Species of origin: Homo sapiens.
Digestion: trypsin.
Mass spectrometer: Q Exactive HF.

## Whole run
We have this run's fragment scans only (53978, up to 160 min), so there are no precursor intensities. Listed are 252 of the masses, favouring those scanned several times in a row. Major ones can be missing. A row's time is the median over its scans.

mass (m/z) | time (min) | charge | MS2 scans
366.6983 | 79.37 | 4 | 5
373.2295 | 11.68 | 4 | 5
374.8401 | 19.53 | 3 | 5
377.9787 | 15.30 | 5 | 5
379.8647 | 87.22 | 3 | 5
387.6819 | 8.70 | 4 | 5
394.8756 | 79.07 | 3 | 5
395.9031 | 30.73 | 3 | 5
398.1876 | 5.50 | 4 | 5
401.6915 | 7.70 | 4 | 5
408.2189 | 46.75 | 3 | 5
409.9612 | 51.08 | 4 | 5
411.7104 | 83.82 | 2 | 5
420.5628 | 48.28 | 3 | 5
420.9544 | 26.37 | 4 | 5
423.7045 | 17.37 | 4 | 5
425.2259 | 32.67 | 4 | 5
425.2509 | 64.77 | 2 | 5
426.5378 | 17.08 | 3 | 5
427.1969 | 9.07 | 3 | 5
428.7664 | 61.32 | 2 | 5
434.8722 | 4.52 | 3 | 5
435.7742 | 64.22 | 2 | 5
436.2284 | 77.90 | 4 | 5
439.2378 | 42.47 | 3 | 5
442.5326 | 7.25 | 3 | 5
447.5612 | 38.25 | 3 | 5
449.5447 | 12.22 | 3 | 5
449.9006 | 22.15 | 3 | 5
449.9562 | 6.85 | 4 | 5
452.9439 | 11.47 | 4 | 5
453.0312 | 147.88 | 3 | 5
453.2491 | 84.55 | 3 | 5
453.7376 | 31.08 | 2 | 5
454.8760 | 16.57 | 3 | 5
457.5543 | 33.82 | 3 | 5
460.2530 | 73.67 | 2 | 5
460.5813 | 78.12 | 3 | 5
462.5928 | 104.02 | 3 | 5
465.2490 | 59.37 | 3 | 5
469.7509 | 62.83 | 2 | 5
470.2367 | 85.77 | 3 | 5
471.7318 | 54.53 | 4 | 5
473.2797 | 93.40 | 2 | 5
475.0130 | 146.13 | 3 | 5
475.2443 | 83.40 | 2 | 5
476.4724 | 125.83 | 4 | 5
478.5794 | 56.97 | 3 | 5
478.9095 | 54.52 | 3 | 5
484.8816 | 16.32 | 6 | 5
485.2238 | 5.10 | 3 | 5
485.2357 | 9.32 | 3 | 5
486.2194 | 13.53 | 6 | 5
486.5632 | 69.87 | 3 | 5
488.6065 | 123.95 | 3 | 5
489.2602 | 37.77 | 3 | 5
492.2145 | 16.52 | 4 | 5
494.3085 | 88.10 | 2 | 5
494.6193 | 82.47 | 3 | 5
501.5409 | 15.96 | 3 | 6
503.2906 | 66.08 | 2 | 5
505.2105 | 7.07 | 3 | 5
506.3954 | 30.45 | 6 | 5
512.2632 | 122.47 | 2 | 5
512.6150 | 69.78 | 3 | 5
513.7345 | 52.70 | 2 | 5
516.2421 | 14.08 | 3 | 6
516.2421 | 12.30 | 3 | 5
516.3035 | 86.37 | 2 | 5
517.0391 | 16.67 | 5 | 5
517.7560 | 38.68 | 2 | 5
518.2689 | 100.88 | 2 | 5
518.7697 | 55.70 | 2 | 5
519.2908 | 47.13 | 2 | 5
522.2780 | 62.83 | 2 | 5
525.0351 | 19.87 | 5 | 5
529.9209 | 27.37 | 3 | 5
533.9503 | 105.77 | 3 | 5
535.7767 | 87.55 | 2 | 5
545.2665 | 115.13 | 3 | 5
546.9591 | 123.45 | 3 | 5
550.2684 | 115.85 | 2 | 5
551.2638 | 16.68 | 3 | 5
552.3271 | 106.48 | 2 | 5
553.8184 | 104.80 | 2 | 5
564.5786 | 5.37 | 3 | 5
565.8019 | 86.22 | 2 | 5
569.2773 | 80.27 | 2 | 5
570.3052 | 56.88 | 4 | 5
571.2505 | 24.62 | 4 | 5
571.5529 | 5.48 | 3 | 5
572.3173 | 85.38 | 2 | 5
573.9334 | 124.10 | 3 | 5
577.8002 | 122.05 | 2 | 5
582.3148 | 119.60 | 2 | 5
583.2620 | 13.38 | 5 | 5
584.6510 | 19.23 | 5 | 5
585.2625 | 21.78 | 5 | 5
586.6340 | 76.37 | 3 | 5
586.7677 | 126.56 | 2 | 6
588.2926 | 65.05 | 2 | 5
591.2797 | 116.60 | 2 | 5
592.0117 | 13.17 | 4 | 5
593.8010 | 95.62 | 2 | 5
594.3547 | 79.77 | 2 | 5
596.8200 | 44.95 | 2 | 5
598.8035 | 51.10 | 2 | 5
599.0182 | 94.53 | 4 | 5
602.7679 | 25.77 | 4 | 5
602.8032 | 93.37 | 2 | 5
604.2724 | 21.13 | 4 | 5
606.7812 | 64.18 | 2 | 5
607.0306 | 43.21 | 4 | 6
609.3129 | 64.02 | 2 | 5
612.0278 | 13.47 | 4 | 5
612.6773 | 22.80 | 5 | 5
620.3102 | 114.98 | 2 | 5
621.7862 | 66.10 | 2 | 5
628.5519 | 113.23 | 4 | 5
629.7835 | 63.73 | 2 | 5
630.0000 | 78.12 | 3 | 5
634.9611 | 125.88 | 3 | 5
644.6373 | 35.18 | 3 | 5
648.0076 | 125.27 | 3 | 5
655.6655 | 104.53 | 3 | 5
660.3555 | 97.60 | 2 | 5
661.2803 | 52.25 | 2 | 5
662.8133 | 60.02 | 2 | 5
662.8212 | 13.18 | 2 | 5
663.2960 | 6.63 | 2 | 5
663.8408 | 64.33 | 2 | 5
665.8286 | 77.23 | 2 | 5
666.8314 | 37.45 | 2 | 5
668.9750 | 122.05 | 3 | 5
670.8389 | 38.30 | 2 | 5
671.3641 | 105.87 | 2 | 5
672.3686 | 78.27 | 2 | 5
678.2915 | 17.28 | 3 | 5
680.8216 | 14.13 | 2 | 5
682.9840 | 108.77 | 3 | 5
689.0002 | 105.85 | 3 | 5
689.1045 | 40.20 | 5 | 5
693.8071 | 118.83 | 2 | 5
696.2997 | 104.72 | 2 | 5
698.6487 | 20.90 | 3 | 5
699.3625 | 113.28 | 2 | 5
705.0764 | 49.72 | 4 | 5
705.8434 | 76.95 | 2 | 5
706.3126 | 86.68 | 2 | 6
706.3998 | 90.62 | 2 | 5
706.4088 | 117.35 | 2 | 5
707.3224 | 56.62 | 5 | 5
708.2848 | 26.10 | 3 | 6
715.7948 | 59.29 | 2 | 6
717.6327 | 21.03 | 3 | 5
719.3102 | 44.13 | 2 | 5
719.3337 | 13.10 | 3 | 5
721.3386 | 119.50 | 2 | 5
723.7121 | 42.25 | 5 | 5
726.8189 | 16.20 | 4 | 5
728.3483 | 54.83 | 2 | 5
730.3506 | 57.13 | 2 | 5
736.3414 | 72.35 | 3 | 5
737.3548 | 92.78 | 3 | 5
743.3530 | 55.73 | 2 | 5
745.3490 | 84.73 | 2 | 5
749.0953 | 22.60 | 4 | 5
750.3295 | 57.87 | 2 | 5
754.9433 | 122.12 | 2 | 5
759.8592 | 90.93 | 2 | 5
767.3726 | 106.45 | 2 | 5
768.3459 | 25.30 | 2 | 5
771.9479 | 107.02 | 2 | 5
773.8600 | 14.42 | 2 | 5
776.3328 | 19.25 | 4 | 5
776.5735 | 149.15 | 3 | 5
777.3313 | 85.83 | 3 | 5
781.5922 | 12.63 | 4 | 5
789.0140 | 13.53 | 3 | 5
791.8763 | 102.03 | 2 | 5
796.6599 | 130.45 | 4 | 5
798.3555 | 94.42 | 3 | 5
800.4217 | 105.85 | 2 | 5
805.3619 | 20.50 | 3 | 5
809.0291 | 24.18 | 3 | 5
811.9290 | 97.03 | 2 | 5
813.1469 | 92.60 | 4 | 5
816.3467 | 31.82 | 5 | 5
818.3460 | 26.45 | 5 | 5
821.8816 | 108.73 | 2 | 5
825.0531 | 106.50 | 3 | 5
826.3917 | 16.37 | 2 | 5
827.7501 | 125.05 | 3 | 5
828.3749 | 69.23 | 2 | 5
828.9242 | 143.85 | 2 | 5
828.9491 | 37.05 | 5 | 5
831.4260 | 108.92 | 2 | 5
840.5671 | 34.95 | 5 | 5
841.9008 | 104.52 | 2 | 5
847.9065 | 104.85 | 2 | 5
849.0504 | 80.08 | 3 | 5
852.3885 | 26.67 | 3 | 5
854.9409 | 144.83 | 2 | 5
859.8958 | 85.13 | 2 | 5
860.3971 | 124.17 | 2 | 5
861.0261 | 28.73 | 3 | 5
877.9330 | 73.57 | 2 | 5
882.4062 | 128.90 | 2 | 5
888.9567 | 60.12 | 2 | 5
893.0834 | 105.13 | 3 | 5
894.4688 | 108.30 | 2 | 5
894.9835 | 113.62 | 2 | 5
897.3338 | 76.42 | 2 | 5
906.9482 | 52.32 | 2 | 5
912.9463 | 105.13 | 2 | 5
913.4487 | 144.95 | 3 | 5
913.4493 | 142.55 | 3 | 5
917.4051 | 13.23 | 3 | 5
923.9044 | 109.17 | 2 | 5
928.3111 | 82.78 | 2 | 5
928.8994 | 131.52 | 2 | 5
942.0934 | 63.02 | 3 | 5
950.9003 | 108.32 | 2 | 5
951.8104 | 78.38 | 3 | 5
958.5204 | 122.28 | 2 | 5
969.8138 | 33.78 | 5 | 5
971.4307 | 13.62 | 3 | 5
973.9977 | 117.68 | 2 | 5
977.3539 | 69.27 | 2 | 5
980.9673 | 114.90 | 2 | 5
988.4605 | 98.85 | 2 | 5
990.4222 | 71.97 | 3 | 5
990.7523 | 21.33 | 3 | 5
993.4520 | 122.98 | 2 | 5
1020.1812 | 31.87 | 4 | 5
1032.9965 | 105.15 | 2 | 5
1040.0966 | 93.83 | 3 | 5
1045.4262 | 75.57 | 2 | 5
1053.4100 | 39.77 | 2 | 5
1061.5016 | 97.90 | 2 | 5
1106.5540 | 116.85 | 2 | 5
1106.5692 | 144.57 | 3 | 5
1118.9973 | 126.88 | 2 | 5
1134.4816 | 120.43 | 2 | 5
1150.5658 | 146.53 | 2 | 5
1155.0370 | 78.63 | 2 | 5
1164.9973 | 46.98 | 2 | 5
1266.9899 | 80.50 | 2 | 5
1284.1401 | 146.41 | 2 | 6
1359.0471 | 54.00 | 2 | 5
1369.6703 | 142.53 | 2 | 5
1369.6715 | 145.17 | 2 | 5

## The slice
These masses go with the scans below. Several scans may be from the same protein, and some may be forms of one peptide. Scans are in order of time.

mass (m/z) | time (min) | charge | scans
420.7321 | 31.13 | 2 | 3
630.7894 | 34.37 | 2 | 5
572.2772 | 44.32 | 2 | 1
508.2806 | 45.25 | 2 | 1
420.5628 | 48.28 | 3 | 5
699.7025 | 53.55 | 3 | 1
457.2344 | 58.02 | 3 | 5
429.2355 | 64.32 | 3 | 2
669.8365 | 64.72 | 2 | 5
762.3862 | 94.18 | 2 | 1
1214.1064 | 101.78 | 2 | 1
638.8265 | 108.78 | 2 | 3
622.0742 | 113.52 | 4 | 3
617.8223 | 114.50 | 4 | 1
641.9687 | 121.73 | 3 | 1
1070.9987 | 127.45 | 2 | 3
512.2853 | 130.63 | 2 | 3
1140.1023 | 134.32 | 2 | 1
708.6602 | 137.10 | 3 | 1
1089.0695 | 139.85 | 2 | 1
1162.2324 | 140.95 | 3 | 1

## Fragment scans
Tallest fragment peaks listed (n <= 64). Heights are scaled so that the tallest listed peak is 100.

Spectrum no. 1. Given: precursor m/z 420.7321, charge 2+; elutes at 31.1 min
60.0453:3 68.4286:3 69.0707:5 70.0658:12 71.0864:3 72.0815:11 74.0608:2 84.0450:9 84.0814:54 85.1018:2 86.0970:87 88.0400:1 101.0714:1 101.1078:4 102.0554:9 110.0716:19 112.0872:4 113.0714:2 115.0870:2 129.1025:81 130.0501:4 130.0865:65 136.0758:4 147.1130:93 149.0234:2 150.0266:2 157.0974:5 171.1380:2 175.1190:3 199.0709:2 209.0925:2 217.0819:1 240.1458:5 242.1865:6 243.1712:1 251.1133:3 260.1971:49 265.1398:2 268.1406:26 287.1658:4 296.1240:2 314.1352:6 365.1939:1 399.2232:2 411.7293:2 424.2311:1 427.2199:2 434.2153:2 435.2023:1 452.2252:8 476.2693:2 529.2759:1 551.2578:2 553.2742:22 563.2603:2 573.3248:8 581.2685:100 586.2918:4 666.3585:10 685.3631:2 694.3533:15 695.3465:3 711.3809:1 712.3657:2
Suggested sequence: [Gln->pyro-Glu]-QRPSEIK 99%
Matched peaks:
147.1130 y1
260.1971 y2
476.2693 y4
573.3248 y5
287.1658 y5++
268.1406 b2
365.1939 b3
452.2252 b4
581.2685 b5
694.3533 b6
129.1025 y1-H2O
130.0865 y1-NH3
242.1865 y2-H2O
243.1712 y2-NH3
251.1133 b2-NH3
434.2153 b4-H2O
435.2023 b4-NH3
563.2603 b5-H2O
84.0450 a1
240.1458 a2
424.2311 a4
553.2742 a5
666.3585 a6
411.7293 precursor-H2O++
199.0709 int. SE-H2O
217.0819 int. SE
296.1240 int. PSE-H2O
314.1352 int. PSE
427.2199 int. PSEI
60.0453 imm S
70.0658 imm P
84.0814 imm K-NH3
86.0970 imm L/I
101.0714 imm Q
101.1078 imm K
102.0554 imm E
112.0872 imm R-NH3

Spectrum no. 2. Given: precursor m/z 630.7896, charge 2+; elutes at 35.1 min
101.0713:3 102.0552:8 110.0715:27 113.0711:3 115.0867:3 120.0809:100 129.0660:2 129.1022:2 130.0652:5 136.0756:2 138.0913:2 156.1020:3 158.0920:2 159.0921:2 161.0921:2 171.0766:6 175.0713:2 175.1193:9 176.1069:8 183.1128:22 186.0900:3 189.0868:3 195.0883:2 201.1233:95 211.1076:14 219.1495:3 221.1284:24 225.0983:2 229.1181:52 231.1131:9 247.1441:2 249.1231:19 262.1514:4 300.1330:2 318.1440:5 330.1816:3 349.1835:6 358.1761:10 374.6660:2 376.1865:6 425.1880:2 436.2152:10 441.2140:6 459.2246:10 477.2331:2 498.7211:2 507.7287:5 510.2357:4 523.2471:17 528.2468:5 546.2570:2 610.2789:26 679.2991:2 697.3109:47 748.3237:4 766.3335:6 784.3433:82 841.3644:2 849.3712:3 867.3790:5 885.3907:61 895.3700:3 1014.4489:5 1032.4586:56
Suggested sequence: EVFTSSSSSSSR 99%
Matched peaks:
175.1193 y1
262.1514 y2
349.1835 y3
436.2152 y4
523.2471 y5
610.2789 y6
697.3109 y7
784.3433 y8
885.3907 y9
1032.4586 y10
229.1181 b2
376.1865 b3
477.2331 b4
158.0920 y1-NH3
679.2991 y7-H2O
766.3335 y8-H2O
867.3790 y9-H2O
1014.4489 y10-H2O
507.7287 y10-H2O++
211.1076 b2-H2O
358.1761 b3-H2O
459.2246 b4-H2O
546.2570 b5-H2O
102.0552 a1
201.1233 a2
161.0921 int. TS-CO
171.0766 int. TS-H2O
175.0713 int. SS
189.0868 int. TS
219.1495 int. VF-CO
221.1284 int. FT-CO
231.1131 int. FT-H2O
247.1441 int. VF
249.1231 int. FT
120.0809 imm F

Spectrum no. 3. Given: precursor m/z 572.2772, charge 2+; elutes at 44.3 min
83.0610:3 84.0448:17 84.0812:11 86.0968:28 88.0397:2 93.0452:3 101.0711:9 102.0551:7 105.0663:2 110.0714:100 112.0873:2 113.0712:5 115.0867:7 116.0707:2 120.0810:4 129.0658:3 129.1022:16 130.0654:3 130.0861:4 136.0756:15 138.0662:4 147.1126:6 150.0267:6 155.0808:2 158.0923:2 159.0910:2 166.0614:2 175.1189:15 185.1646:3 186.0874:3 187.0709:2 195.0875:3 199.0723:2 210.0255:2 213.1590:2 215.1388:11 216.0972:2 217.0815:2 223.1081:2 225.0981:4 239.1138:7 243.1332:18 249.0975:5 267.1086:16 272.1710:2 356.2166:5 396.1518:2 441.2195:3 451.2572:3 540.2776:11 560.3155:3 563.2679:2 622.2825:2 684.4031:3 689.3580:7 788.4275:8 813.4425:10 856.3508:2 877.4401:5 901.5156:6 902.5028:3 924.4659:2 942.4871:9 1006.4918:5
Suggested sequence: HEEEM[Oxidation]LALR 70%
Matched peaks:
175.1189 y1
877.4401 y7
1006.4918 y8
267.1086 b2
396.1518 b3
856.3508 b7
158.0923 y1-NH3
684.4031 y6-CH4SO
813.4425 y7-CH4SO
942.4871 y8-CH4SO
249.0975 b2-H2O
239.1138 a2
540.2776 precursor-CH4SO++
563.2679 precursor-H2O++
84.0448 imm E-H2O
86.0968 imm L/I
102.0551 imm E
110.0714 imm H
112.0873 imm R-NH3

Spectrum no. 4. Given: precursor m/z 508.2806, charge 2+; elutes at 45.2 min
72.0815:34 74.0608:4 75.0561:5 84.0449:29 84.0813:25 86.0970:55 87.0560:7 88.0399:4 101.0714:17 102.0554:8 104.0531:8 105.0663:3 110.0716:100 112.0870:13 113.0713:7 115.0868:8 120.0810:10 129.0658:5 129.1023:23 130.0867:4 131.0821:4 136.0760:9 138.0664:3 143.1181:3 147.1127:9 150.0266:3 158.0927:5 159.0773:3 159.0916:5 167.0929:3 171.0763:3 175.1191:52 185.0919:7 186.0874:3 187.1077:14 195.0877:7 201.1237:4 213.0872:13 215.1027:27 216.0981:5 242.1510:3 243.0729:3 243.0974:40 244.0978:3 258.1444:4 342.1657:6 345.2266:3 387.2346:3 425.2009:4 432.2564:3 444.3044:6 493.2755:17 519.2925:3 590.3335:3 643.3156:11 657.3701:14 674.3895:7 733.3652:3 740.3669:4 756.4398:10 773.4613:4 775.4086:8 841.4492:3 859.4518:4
Suggested sequence: [Delta:H(2)C(2)]-SEVTELRR 65%
Matched peaks:
175.1191 y1
444.3044 y3
674.3895 y5
773.4613 y6
387.2346 y6++
243.0974 b2
342.1657 b3
158.0927 y1-NH3
657.3701 y5-NH3
756.4398 y6-NH3
425.2009 b4-H2O
215.1027 a2
72.0815 imm V
74.0608 imm T
84.0449 imm E-H2O
86.0970 imm L/I
102.0554 imm E
112.0870 imm R-NH3

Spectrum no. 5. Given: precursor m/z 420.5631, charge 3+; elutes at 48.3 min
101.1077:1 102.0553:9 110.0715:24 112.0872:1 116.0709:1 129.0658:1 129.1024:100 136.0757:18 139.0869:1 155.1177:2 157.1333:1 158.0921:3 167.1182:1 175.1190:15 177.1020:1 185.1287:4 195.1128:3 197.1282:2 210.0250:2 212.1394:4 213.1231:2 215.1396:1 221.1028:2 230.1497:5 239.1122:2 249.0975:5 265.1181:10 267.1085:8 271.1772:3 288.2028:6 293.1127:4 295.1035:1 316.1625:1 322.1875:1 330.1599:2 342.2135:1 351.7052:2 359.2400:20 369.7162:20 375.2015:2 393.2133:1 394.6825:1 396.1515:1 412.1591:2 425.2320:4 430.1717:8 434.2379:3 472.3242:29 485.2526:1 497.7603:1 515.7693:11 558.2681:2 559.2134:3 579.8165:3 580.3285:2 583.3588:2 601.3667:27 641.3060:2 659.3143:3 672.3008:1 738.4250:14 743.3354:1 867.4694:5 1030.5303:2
Suggested sequence: TKYEHELALR 99%
Matched peaks:
175.1190 y1
288.2028 y2
359.2400 y3
472.3242 y4
601.3667 y5
738.4250 y6
369.7162 y6++
867.4694 y7
434.2379 y7++
1030.5303 y8
515.7693 y8++
579.8165 y9++
230.1497 b2
393.2133 b3
659.3143 b5
330.1599 b5++
394.6825 b6++
158.0921 y1-NH3
271.1772 y2-NH3
342.2135 y3-NH3
583.3588 y5-H2O
425.2320 y7-H2O++
212.1394 b2-H2O
213.1231 b2-NH3
375.2015 b3-H2O
641.3060 b5-H2O
157.1333 int. LA-CO
185.1287 int. LA
239.1122 int. EH-CO
249.0975 int. EH-H2O
265.1181 int. YE-CO
267.1085 int. EH
293.1127 int. YE
396.1515 int. EHE
412.1591 int. YEH-H2O
430.1717 int. YEH
558.2681 int. KYEH
559.2134 int. YEHE
101.1077 imm K
102.0553 imm E
110.0715 imm H
112.0872 imm R-NH3
136.0757 imm Y

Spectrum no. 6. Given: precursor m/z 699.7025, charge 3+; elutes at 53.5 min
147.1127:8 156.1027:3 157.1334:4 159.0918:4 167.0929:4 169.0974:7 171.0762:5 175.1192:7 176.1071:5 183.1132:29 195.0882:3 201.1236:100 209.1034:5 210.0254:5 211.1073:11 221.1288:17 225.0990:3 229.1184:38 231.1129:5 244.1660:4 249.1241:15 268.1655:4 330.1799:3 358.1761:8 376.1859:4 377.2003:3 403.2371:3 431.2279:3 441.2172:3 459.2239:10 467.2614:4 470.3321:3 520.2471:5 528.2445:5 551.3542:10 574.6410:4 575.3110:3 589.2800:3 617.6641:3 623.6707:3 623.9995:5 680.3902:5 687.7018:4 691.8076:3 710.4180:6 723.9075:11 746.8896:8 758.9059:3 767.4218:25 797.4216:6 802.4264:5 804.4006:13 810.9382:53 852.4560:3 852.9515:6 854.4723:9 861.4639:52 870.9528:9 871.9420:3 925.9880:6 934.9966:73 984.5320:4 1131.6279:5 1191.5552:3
Suggested sequence: EVFTSSSSSSSRQTRPILK 99%
Matched peaks:
147.1127 y1
470.3321 y4
680.3902 y12++
723.9075 y13++
767.4218 y14++
810.9382 y15++
861.4639 y16++
574.6410 y16+++
934.9966 y17++
623.6707 y17+++
984.5320 y18++
229.1184 b2
376.1859 b3
758.9059 y14-NH3++
802.4264 y15-NH3++
852.4560 y16-H2O++
852.9515 y16-NH3++
925.9880 y17-H2O++
211.1073 b2-H2O
358.1761 b3-H2O
459.2239 b4-H2O
201.1236 a2
221.1288 int. FT-CO
231.1129 int. FT-H2O
249.1241 int. FT
623.9995 y17+++ M+1

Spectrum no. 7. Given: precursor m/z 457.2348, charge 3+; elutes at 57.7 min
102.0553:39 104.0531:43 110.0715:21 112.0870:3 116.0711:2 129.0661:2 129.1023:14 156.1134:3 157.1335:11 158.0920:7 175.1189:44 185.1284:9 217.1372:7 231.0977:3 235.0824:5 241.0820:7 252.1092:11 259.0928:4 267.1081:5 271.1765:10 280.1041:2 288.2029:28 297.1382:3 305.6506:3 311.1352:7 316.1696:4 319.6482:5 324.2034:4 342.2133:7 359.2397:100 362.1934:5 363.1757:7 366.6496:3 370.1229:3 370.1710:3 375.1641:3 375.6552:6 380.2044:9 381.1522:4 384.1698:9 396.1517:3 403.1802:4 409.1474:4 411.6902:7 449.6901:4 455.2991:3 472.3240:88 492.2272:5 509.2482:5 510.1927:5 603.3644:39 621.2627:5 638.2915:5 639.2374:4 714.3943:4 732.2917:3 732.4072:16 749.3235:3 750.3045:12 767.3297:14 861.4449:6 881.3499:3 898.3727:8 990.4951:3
Suggested sequence: KNHEEEMLALR 99%
Matched peaks:
175.1189 y1
288.2029 y2
359.2397 y3
472.3240 y4
603.3644 y5
732.4072 y6
861.4449 y7
990.4951 y8
380.2044 b3
509.2482 b4
638.2915 b5
319.6482 b5++
767.3297 b6
384.1698 b6++
898.3727 b7
449.6901 b7++
158.0920 y1-NH3
271.1765 y2-NH3
342.2133 y3-NH3
455.2991 y4-NH3
714.3943 y6-H2O
362.1934 b3-H2O
363.1757 b3-NH3
621.2627 b5-NH3
311.1352 b5-NH3++
749.3235 b6-H2O
750.3045 b6-NH3
375.1641 b6-H2O++
375.6552 b6-NH3++
881.3499 b7-NH3
157.1335 int. LA-CO
185.1284 int. LA
231.0977 int. EE-CO
241.0820 int. EE-H2O
252.1092 int. NH
259.0928 int. EE
267.1081 int. HE
316.1696 int. MLA
381.1522 int. NHE
396.1517 int. HEE
510.1927 int. NHEE
102.0553 imm E
104.0531 imm M
110.0715 imm H
112.0870 imm R-NH3

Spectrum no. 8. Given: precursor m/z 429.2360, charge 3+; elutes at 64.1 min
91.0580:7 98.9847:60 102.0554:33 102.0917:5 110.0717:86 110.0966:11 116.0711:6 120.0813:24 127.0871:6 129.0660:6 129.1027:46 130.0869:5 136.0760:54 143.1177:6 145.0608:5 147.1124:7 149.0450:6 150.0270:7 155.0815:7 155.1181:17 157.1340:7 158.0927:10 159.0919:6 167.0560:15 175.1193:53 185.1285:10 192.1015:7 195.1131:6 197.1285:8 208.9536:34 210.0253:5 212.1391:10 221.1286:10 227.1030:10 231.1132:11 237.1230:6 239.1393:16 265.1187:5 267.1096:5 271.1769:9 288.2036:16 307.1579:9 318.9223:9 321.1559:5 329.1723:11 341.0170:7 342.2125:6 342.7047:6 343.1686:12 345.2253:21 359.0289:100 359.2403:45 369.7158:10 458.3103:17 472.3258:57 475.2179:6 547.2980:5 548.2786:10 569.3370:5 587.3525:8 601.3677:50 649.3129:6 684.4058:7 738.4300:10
Relative to scan 5, the neutral mass is about 26.02 Da heavier. The peaks in common include that scan's y1, y2, y3, y4, y5, y6 and y6++. Moved by the same mass, divided by the ion's charge: that scan's b5++ to 343.1686.
Suggested sequence: [Delta:H(2)C(2)]-TKYEHELALR 70%
Matched peaks:
175.1193 y1
288.2036 y2
359.2403 y3
472.3258 y4
601.3677 y5
738.4300 y6
369.7158 y6++
548.2786 b4
343.1686 b5++
158.0927 y1-NH3
271.1769 y2-NH3
342.2125 y3-NH3
239.1393 b2-NH3
157.1340 int. LA-CO
185.1285 int. LA
267.1096 int. EH
102.0554 imm E
110.0717 imm H
136.0760 imm Y

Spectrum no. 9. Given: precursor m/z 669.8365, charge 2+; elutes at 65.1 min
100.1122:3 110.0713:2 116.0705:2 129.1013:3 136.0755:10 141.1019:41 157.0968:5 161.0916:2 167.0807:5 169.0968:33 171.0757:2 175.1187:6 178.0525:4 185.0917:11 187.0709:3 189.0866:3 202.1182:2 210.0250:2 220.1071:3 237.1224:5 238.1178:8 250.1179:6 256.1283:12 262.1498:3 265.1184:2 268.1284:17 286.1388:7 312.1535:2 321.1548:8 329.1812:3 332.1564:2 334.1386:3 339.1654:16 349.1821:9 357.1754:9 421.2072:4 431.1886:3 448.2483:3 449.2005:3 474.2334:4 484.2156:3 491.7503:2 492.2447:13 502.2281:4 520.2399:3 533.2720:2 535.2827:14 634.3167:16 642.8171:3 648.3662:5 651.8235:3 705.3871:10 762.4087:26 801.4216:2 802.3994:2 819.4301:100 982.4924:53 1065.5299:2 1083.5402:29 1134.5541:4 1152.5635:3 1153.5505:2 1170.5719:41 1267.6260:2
Suggested sequence: APSTYGGGLSVSSR 99%
Matched peaks:
175.1187 y1
262.1498 y2
349.1821 y3
448.2483 y4
535.2827 y5
648.3662 y6
705.3871 y7
762.4087 y8
819.4301 y9
982.4924 y10
491.7503 y10++
1083.5402 y11
1170.5719 y12
1267.6260 y13
634.3167 y13++
169.0968 b2
256.1283 b3
357.1754 b4
520.2399 b5
332.1564 y3-NH3
801.4216 y9-H2O
802.3994 y9-NH3
1065.5299 y11-H2O
533.2720 y11-H2O++
1152.5635 y12-H2O
1153.5505 y12-NH3
238.1178 b3-H2O
339.1654 b4-H2O
502.2281 b5-H2O
141.1019 a2
329.1812 a4
492.2447 a5
157.0968 int. PS-CO
161.0916 int. ST-CO
167.0807 int. PS-H2O
171.0757 int. ST-H2O
185.0917 int. PS
189.0866 int. ST
237.1224 int. TY-CO
265.1184 int. TY
268.1284 int. PST-H2O
286.1388 int. PST
449.2005 int. PSTY
136.0755 imm Y

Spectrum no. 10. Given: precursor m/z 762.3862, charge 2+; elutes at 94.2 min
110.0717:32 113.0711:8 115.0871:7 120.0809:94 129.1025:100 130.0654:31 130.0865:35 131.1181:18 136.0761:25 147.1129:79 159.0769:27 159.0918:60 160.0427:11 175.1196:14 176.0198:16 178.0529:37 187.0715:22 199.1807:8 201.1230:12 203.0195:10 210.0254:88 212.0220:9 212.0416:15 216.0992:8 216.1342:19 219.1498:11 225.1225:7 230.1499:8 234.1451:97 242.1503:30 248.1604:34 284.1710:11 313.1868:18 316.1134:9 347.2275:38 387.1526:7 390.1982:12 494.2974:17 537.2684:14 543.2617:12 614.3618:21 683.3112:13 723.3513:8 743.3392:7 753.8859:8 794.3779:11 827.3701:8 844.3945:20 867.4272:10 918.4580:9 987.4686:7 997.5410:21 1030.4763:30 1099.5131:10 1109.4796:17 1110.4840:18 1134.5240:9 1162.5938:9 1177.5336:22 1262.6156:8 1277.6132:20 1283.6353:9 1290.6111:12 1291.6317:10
Suggested sequence: NR[Deamidated]RDAETWFLSK 80%; or NRR[Deamidated]DAETWFLSK 10%
The site of the modification is ambiguous.
Matched peaks (top candidate):
147.1129 y1
234.1451 y2
347.2275 y3
494.2974 y4
543.2617 b4
743.3392 b6
844.3945 b7
1030.4763 b8
1177.5336 b9
1290.6111 b10
129.1025 y1-H2O
130.0865 y1-NH3
216.1342 y2-H2O
827.3701 b7-NH3
316.1134 int. DAE
120.0809 imm F
159.0918 imm W

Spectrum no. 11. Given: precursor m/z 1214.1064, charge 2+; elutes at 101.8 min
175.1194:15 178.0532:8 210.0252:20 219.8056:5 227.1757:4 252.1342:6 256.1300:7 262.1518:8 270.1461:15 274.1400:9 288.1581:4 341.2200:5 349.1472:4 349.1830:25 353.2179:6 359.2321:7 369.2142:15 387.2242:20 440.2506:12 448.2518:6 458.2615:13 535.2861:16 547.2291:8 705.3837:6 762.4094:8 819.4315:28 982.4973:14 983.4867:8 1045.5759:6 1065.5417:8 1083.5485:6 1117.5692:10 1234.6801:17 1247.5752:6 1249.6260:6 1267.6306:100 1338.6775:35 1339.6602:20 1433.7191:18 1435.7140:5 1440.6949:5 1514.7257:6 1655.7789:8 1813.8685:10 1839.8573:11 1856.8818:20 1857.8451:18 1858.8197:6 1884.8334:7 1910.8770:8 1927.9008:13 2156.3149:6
Relative to scan 9, the neutral mass is about 1088.54 Da heavier. Shared peaks include scan 9's y4, y5, y7, y8, y9, y10, y11 and y13.
Suggested sequence: ISSVLAGGSC[Carbamidomethyl]R[Deamidated]APSTYGGGLSVSSR 90%
Matched peaks:
175.1194 y1
262.1518 y2
349.1830 y3
448.2518 y4
535.2861 y5
705.3837 y7
762.4094 y8
819.4315 y9
982.4973 y10
1083.5485 y11
1267.6306 y13
1338.6775 y14
1655.7789 y16
1856.8818 y19
1927.9008 y20
288.1581 b3
387.2242 b4
1065.5417 y11-H2O
1249.6260 y13-H2O
1839.8573 y19-NH3
1910.8770 y20-NH3
270.1461 b3-H2O
369.2142 b4-H2O
359.2321 a4
256.1300 int. APS
274.1400 int. SSV
341.2200 int. VLAG

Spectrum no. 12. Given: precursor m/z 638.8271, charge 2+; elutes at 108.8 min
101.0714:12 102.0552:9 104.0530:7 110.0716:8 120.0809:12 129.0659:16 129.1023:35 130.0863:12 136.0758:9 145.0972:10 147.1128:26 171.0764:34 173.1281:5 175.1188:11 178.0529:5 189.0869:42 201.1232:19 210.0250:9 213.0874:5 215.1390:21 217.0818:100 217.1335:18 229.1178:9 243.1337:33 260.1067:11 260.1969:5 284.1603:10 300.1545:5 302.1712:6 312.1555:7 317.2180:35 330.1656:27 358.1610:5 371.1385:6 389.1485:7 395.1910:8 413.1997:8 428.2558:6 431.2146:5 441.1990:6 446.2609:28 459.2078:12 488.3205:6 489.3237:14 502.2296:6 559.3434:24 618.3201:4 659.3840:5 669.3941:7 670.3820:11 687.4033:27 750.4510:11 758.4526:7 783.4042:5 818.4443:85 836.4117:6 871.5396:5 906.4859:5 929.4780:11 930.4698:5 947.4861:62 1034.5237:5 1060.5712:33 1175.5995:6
Suggested sequence: TDLEMQIEGLK 99%
Matched peaks:
147.1128 y1
260.1969 y2
317.2180 y3
446.2609 y4
559.3434 y5
687.4033 y6
818.4443 y7
947.4861 y8
1060.5712 y9
1175.5995 y10
217.0818 b2
330.1656 b3
459.2078 b4
129.1023 y1-H2O
130.0863 y1-NH3
669.3941 y6-H2O
670.3820 y6-NH3
929.4780 y8-H2O
312.1555 b3-H2O
441.1990 b4-H2O
189.0869 a2
302.1712 a3
431.2146 a4
201.1232 int. DL-CO
215.1390 int. LE-CO
229.1178 int. DL
243.1337 int. LE
260.1067 int. MQ
300.1545 int. IEG
358.1610 int. DLE
371.1385 int. EMQ-H2O
389.1485 int. EMQ
502.2296 int. LEMQ
101.0714 imm Q
102.0552 imm E
104.0530 imm M

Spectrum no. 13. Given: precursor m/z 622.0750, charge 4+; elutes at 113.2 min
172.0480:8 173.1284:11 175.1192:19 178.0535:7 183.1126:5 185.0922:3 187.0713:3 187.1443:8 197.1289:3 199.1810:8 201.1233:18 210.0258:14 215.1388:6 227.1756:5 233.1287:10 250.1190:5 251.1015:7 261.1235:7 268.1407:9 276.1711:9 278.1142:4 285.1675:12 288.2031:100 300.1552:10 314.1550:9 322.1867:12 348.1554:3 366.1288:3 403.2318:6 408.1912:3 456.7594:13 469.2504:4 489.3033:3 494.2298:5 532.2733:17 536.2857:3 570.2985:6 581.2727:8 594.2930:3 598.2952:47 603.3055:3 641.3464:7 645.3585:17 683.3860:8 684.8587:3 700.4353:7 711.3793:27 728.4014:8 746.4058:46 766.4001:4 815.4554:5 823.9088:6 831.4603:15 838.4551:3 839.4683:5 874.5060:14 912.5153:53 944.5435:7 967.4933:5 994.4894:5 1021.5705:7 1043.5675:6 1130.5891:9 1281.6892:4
Suggested sequence: QRPSEIKDYSPYFKTIEDLR 99%
Matched peaks:
175.1192 y1
288.2031 y2
403.2318 y3
532.2733 y4
645.3585 y5
746.4058 y6
874.5060 y7
1021.5705 y8
1281.6892 y10
641.3464 y10++
684.8587 y11++
766.4001 y12++
823.9088 y13++
285.1675 b2
469.2504 b4
598.2952 b5
711.3793 b6
839.4683 b7
728.4014 y6-H2O
268.1407 b2-NH3
581.2727 b5-NH3
594.2930 b10-NH3++
570.2985 a5
683.3860 a6
185.0922 int. PS
187.1443 int. TI-CO
197.1289 int. TI-H2O
215.1388 int. TI
233.1287 int. PY-CO
251.1015 int. YS
261.1235 int. PY
276.1711 int. FK
348.1554 int. YSP
366.1288 int. DYS
408.1912 int. PYF
536.2857 int. PYFK

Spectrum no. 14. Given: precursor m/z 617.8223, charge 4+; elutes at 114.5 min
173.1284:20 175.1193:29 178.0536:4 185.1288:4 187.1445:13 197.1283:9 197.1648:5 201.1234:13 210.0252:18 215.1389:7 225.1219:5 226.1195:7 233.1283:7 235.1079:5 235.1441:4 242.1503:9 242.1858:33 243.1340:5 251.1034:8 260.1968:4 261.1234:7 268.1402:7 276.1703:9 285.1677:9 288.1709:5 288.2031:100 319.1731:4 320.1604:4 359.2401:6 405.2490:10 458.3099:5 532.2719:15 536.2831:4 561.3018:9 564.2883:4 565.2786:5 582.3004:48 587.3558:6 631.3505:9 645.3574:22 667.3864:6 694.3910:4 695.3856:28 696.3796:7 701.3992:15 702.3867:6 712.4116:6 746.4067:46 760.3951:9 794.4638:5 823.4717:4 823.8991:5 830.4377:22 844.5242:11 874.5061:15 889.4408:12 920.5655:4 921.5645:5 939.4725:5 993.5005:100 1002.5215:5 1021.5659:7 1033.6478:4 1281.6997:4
Against scan 13, the neutral mass is about 17.01 Da lighter. The peaks in common include scan 13's y2, y4, y5, y6, y7, y8, y10 and y13++.
Suggested sequence: [Gln->pyro-Glu]-QRPSEIKDYSPYFKTIEDLR 90%
Matched peaks:
175.1193 y1
288.2031 y2
532.2719 y4
645.3574 y5
746.4067 y6
874.5061 y7
1021.5659 y8
1281.6997 y10
823.8991 y13++
268.1402 b2
536.2831 int. PYFK

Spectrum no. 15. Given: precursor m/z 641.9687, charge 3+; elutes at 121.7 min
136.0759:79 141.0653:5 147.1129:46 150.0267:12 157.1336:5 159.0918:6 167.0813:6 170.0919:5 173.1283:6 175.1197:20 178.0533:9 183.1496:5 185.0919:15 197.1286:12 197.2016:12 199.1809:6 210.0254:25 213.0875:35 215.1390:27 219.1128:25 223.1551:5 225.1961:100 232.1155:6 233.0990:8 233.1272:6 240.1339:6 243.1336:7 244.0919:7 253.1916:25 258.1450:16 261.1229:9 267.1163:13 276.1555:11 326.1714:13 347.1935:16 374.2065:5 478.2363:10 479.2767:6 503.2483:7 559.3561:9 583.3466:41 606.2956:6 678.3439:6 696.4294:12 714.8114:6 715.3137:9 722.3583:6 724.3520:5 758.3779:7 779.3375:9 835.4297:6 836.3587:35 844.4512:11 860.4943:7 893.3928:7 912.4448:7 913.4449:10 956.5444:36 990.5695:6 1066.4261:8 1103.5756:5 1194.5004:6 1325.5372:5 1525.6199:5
Suggested sequence: [Delta:H(2)C(2)]-ILNEMRDQYEQMAEK 85%
Matched peaks:
147.1129 y1
276.1555 y2
347.1935 y3
478.2363 y4
606.2956 y5
714.8114 y11++
779.3375 y12++
836.3587 y13++
253.1916 b2
258.1450 y2-H2O
225.1961 a2
244.0919 int. NE
136.0759 imm Y
715.3137 y11++ M+1

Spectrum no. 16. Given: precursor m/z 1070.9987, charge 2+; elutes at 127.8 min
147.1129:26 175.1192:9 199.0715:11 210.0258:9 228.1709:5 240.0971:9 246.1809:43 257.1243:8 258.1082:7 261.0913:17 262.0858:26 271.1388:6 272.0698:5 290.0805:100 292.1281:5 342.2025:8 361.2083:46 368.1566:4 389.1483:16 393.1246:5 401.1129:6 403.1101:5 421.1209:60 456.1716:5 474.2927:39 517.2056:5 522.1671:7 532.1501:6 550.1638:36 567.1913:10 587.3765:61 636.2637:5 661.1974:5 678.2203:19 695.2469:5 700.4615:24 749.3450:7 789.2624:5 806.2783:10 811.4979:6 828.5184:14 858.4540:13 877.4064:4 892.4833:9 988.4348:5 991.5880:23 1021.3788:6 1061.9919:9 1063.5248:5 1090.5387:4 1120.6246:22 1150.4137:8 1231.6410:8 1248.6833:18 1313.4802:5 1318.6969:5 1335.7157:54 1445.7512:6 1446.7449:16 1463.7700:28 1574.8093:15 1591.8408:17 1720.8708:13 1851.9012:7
Suggested sequence: C[Carbamidomethyl]EMEQQSQEYQILLDVK 99%
Matched peaks:
147.1129 y1
246.1809 y2
361.2083 y3
474.2927 y4
587.3765 y5
700.4615 y6
828.5184 y7
991.5880 y8
1120.6246 y9
1248.6833 y10
1335.7157 y11
1463.7700 y12
1591.8408 y13
1720.8708 y14
1851.9012 y15
290.0805 b2
421.1209 b3
550.1638 b4
678.2203 b5
806.2783 b6
1021.3788 b8
1150.4137 b9
1313.4802 b10
228.1709 y2-H2O
811.4979 y7-NH3
1318.6969 y11-NH3
1445.7512 y12-H2O
1446.7449 y12-NH3
1574.8093 y13-NH3
272.0698 b2-H2O
403.1101 b3-H2O
532.1501 b4-H2O
661.1974 b5-NH3
262.0858 a2
393.1246 a3
522.1671 a4
1061.9919 precursor-H2O++
240.0971 int. EQ-H2O
257.1243 int. QQ
258.1082 int. EQ
261.0913 int. EM
292.1281 int. YQ
342.2025 int. LLD
389.1483 int. MEQ
517.2056 int. MEQQ

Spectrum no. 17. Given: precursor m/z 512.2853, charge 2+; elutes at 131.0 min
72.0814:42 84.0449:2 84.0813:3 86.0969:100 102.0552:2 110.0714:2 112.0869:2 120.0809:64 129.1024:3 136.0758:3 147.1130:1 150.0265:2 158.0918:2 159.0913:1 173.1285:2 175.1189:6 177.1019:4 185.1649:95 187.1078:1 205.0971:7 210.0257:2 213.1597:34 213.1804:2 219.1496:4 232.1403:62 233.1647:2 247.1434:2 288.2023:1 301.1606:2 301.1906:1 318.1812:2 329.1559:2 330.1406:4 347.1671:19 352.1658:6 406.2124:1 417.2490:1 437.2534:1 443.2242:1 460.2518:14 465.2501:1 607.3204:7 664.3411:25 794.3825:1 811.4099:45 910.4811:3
Suggested sequence: LVFGFLN[Deamidated]GR 99%
Matched peaks:
175.1189 y1
232.1403 y2
347.1671 y3
460.2518 y4
607.3204 y5
664.3411 y6
811.4099 y7
406.2124 y7++
910.4811 y8
213.1597 b2
417.2490 b4
158.0918 y1-NH3
329.1559 y3-H2O
330.1406 y3-NH3
443.2242 y4-NH3
794.3825 y7-NH3
185.1649 a2
177.1019 int. FG-CO
205.0971 int. FG
219.1496 int. VF-CO
247.1434 int. VF
318.1812 int. GFL
352.1658 int. FGF
465.2501 int. FGFL
72.0814 imm V
86.0969 imm L/I
112.0869 imm R-NH3
120.0809 imm F

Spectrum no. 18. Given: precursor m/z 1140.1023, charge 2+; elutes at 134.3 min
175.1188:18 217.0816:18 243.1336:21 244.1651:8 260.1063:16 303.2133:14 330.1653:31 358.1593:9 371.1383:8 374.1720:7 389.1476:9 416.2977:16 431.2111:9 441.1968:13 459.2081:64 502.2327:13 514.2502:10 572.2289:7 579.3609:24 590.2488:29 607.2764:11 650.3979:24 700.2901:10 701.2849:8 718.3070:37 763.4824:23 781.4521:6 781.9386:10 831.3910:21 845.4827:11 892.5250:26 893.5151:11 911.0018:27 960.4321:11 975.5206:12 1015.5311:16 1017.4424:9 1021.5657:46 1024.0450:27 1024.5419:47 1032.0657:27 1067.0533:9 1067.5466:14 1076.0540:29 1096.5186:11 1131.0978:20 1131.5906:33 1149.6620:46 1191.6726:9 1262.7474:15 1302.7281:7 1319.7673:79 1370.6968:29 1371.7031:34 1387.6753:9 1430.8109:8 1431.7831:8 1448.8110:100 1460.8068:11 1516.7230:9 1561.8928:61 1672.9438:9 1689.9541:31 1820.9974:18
Compared with scan 12, the neutral mass is about 1002.55 Da heavier. The peaks in common include that scan's b2, b3 and b4. Moved by the same mass: scan 12's y1 to 1149.6620 (y9 here), y2 to 1262.7474 (y10 here), y3 to 1319.7673 (y11 here), y4 to 1448.8110 (y12 here), y5 to 1561.8928 (y13 here).
Suggested sequence: TDLEMQIEGLKEELAYLRK 99%
Matched peaks:
303.2133 y2
416.2977 y3
579.3609 y4
650.3979 y5
763.4824 y6
892.5250 y7
1021.5657 y8
1149.6620 y9
1262.7474 y10
1319.7673 y11
1448.8110 y12
1561.8928 y13
781.4521 y13++
1689.9541 y14
845.4827 y14++
1820.9974 y15
911.0018 y15++
975.5206 y16++
1032.0657 y17++
217.0816 b2
330.1653 b3
459.2081 b4
590.2488 b5
718.3070 b6
831.3910 b7
960.4321 b8
1387.6753 b12
1516.7230 b13
1067.0533 b18++
1430.8109 y12-H2O
1431.7831 y12-NH3
441.1968 b4-H2O
700.2901 b6-H2O
701.2849 b6-NH3
431.2111 a4
1131.0978 precursor-H2O++
1131.5906 precursor-NH3++
243.1336 int. LE
260.1063 int. MQ
358.1593 int. DLE
371.1383 int. EMQ-H2O
374.1720 int. LEM
389.1476 int. EMQ
502.2327 int. LEMQ
1067.5466 b18++ M+1

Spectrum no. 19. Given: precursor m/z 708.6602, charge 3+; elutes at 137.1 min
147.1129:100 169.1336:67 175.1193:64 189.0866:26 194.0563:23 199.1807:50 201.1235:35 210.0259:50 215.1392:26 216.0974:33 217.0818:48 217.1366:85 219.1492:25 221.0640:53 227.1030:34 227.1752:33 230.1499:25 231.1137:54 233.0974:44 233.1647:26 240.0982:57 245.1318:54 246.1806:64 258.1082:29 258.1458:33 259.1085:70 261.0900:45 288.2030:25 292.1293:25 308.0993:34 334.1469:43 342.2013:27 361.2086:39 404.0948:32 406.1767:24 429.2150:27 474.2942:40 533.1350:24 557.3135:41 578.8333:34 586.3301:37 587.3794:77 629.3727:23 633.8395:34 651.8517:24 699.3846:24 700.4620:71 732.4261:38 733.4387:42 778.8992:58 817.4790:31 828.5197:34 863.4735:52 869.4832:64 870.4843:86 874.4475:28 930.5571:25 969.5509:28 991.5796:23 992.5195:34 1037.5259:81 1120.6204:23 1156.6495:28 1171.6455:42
Relative to scan 16, this peptide measures about 17.02 Da lighter. The peaks in common include scan 16's y2, y3, y4, y5, y6, y7, y8 and y9. Shifted by that mass: scan 16's b3 to 404.0948, b4 to 533.1350.
Suggested sequence: C[Pyro-carbamidomethyl]EMEQQSQEYQILLDVK 70%
Matched peaks:
147.1129 y1
246.1806 y2
361.2086 y3
474.2942 y4
587.3794 y5
700.4620 y6
828.5197 y7
991.5796 y8
1120.6204 y9
404.0948 b3
533.1350 b4

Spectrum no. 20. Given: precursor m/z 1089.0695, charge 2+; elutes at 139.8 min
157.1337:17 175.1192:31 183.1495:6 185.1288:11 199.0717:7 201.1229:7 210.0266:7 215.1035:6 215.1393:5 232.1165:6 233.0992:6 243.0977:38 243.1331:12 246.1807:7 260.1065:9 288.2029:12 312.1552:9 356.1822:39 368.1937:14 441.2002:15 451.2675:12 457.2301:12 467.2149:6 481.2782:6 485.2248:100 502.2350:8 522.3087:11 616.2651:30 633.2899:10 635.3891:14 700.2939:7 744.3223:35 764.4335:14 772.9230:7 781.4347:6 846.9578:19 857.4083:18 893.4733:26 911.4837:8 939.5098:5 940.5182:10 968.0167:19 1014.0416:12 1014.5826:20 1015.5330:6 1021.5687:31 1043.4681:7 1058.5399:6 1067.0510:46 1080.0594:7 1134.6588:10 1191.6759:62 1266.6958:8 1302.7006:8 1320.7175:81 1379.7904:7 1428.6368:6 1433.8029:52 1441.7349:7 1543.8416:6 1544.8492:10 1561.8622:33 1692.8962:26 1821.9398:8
Suggested sequence: [Delta:H(2)C(2)]-TDLEMQIEGLKEELAYLR 90%
Matched peaks:
175.1192 y1
288.2029 y2
451.2675 y3
522.3087 y4
635.3891 y5
764.4335 y6
893.4733 y7
1021.5687 y8
1134.6588 y9
1191.6759 y10
1320.7175 y11
1433.8029 y12
1561.8622 y13
781.4347 y13++
1692.8962 y14
846.9578 y14++
1821.9398 y15
911.4837 y15++
968.0167 y16++
243.0977 b2
356.1822 b3
485.2248 b4
616.2651 b5
744.3223 b6
857.4083 b7
1043.4681 b9
1302.7006 y11-H2O
1543.8416 y13-H2O
772.9230 y13-NH3++
467.2149 b4-H2O
215.1035 a2
457.2301 a4
1080.0594 precursor-H2O++
157.1337 int. LA-CO
185.1288 int. LA
215.1393 int. LE-CO
243.1331 int. LE
260.1065 int. MQ
502.2350 int. LEMQ
1544.8492 y13-H2O M+1

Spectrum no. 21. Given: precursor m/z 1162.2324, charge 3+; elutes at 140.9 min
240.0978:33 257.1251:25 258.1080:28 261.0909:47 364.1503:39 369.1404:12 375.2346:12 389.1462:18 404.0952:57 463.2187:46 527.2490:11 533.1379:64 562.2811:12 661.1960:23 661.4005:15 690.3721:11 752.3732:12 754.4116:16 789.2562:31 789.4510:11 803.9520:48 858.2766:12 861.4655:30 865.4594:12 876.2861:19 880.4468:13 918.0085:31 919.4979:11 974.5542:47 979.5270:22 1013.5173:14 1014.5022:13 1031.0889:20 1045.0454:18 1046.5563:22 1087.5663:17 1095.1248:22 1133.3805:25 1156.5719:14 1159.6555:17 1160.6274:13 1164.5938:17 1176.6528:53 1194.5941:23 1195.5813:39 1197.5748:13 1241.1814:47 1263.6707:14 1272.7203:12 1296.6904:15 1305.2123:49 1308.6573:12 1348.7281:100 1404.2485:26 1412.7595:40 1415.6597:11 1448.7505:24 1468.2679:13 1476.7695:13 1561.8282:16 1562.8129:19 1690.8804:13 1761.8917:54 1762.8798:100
Suggested sequence: C[Pyro-carbamidomethyl]EMEQQSQEYQILLDVKTRLEQEIATYR 70%
Matched peaks:
880.4468 y7
690.3721 y11++
754.4116 y12++
803.9520 y13++
861.4655 y14++
918.0085 y15++
974.5542 y16++
1031.0889 y17++
1095.1248 y18++
1176.6528 y19++
1241.1814 y20++
1305.2123 y21++
1348.7281 y22++
1412.7595 y23++
1476.7695 y24++
404.0952 b3
533.1379 b4
661.1960 b5
789.2562 b6
876.2861 b7
1133.3805 b9
1296.6904 y21-NH3++
1404.2485 y23-NH3++
1468.2679 y24-NH3++
858.2766 b7-H2O
1156.5719 precursor-NH3+++
240.0978 int. EQ-H2O
257.1251 int. QQ
258.1080 int. EQ
261.0909 int. EM

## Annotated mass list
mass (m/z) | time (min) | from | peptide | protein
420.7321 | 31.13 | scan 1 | [Gln->pyro-Glu]-QRPSEIK | KRT16 (or a close relative)
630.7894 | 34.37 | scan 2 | EVFTSSSSSSSR | KRT16 (or a close relative)
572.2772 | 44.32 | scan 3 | HEEEM[Oxidation]LALR (uncertain) | KRT16 (or a close relative), if the peptide is right
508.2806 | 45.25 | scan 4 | [Delta:H(2)C(2)]-SEVTELRR (uncertain) | KRT16 (or a close relative), if the peptide is right
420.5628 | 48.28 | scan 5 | TKYEHELALR | KRT16 (or a close relative)
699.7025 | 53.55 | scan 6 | EVFTSSSSSSSRQTRPILK | KRT16 (or a close relative)
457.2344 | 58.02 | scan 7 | KNHEEEMLALR | KRT16 (or a close relative)
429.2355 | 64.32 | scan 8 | [Delta:H(2)C(2)]-TKYEHELALR (uncertain) | KRT16 (or a close relative), if the peptide is right
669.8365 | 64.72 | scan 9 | APSTYGGGLSVSSR | KRT16 (or a close relative)
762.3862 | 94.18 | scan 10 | NR[Deamidated]RDAETWFLSK (site uncertain) | KRT16 (or a close relative)
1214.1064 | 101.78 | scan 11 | ISSVLAGGSC[Carbamidomethyl]R[Deamidated]APSTYGGGLSVSSR | KRT16 (or a close relative)
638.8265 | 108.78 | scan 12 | TDLEMQIEGLK | KRT16 (or a close relative)
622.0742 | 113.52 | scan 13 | QRPSEIKDYSPYFKTIEDLR | KRT16 (or a close relative)
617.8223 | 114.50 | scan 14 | [Gln->pyro-Glu]-QRPSEIKDYSPYFKTIEDLR | KRT16 (or a close relative)
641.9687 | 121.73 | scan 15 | [Delta:H(2)C(2)]-ILNEMRDQYEQMAEK | KRT16 (or a close relative)
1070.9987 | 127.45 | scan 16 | C[Carbamidomethyl]EMEQQSQEYQILLDVK | KRT16 (or a close relative)
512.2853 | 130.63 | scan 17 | LVFGFLN[Deamidated]GR | PNP
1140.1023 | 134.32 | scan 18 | TDLEMQIEGLKEELAYLRK | KRT16 (or a close relative)
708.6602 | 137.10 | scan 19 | C[Pyro-carbamidomethyl]EMEQQSQEYQILLDVK (uncertain) | KRT16 (or a close relative), if the peptide is right
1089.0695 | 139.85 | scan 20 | [Delta:H(2)C(2)]-TDLEMQIEGLKEELAYLR | KRT16 (or a close relative)
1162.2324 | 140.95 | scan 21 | C[Pyro-carbamidomethyl]EMEQQSQEYQILLDVKTRLEQEIATYR (uncertain) | KRT16 (or a close relative), if the peptide is right

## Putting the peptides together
- Scans 1, 2, 5, 6, 7, 9, 10, 11, 12, 13, 14, 15, 16, 18 and 20: 14 peptides of Keratin, type I cytoskeletal 16 (KRT16, P08779). These scans cover residues 31-55, 156-175, 204-213, 235-263, 285-311, 391-407 and 442-460 of its 473 residues. 1 of the peptides could also come from a close relative. Scans 3, 4, 8, 19 and 21 may belong here too.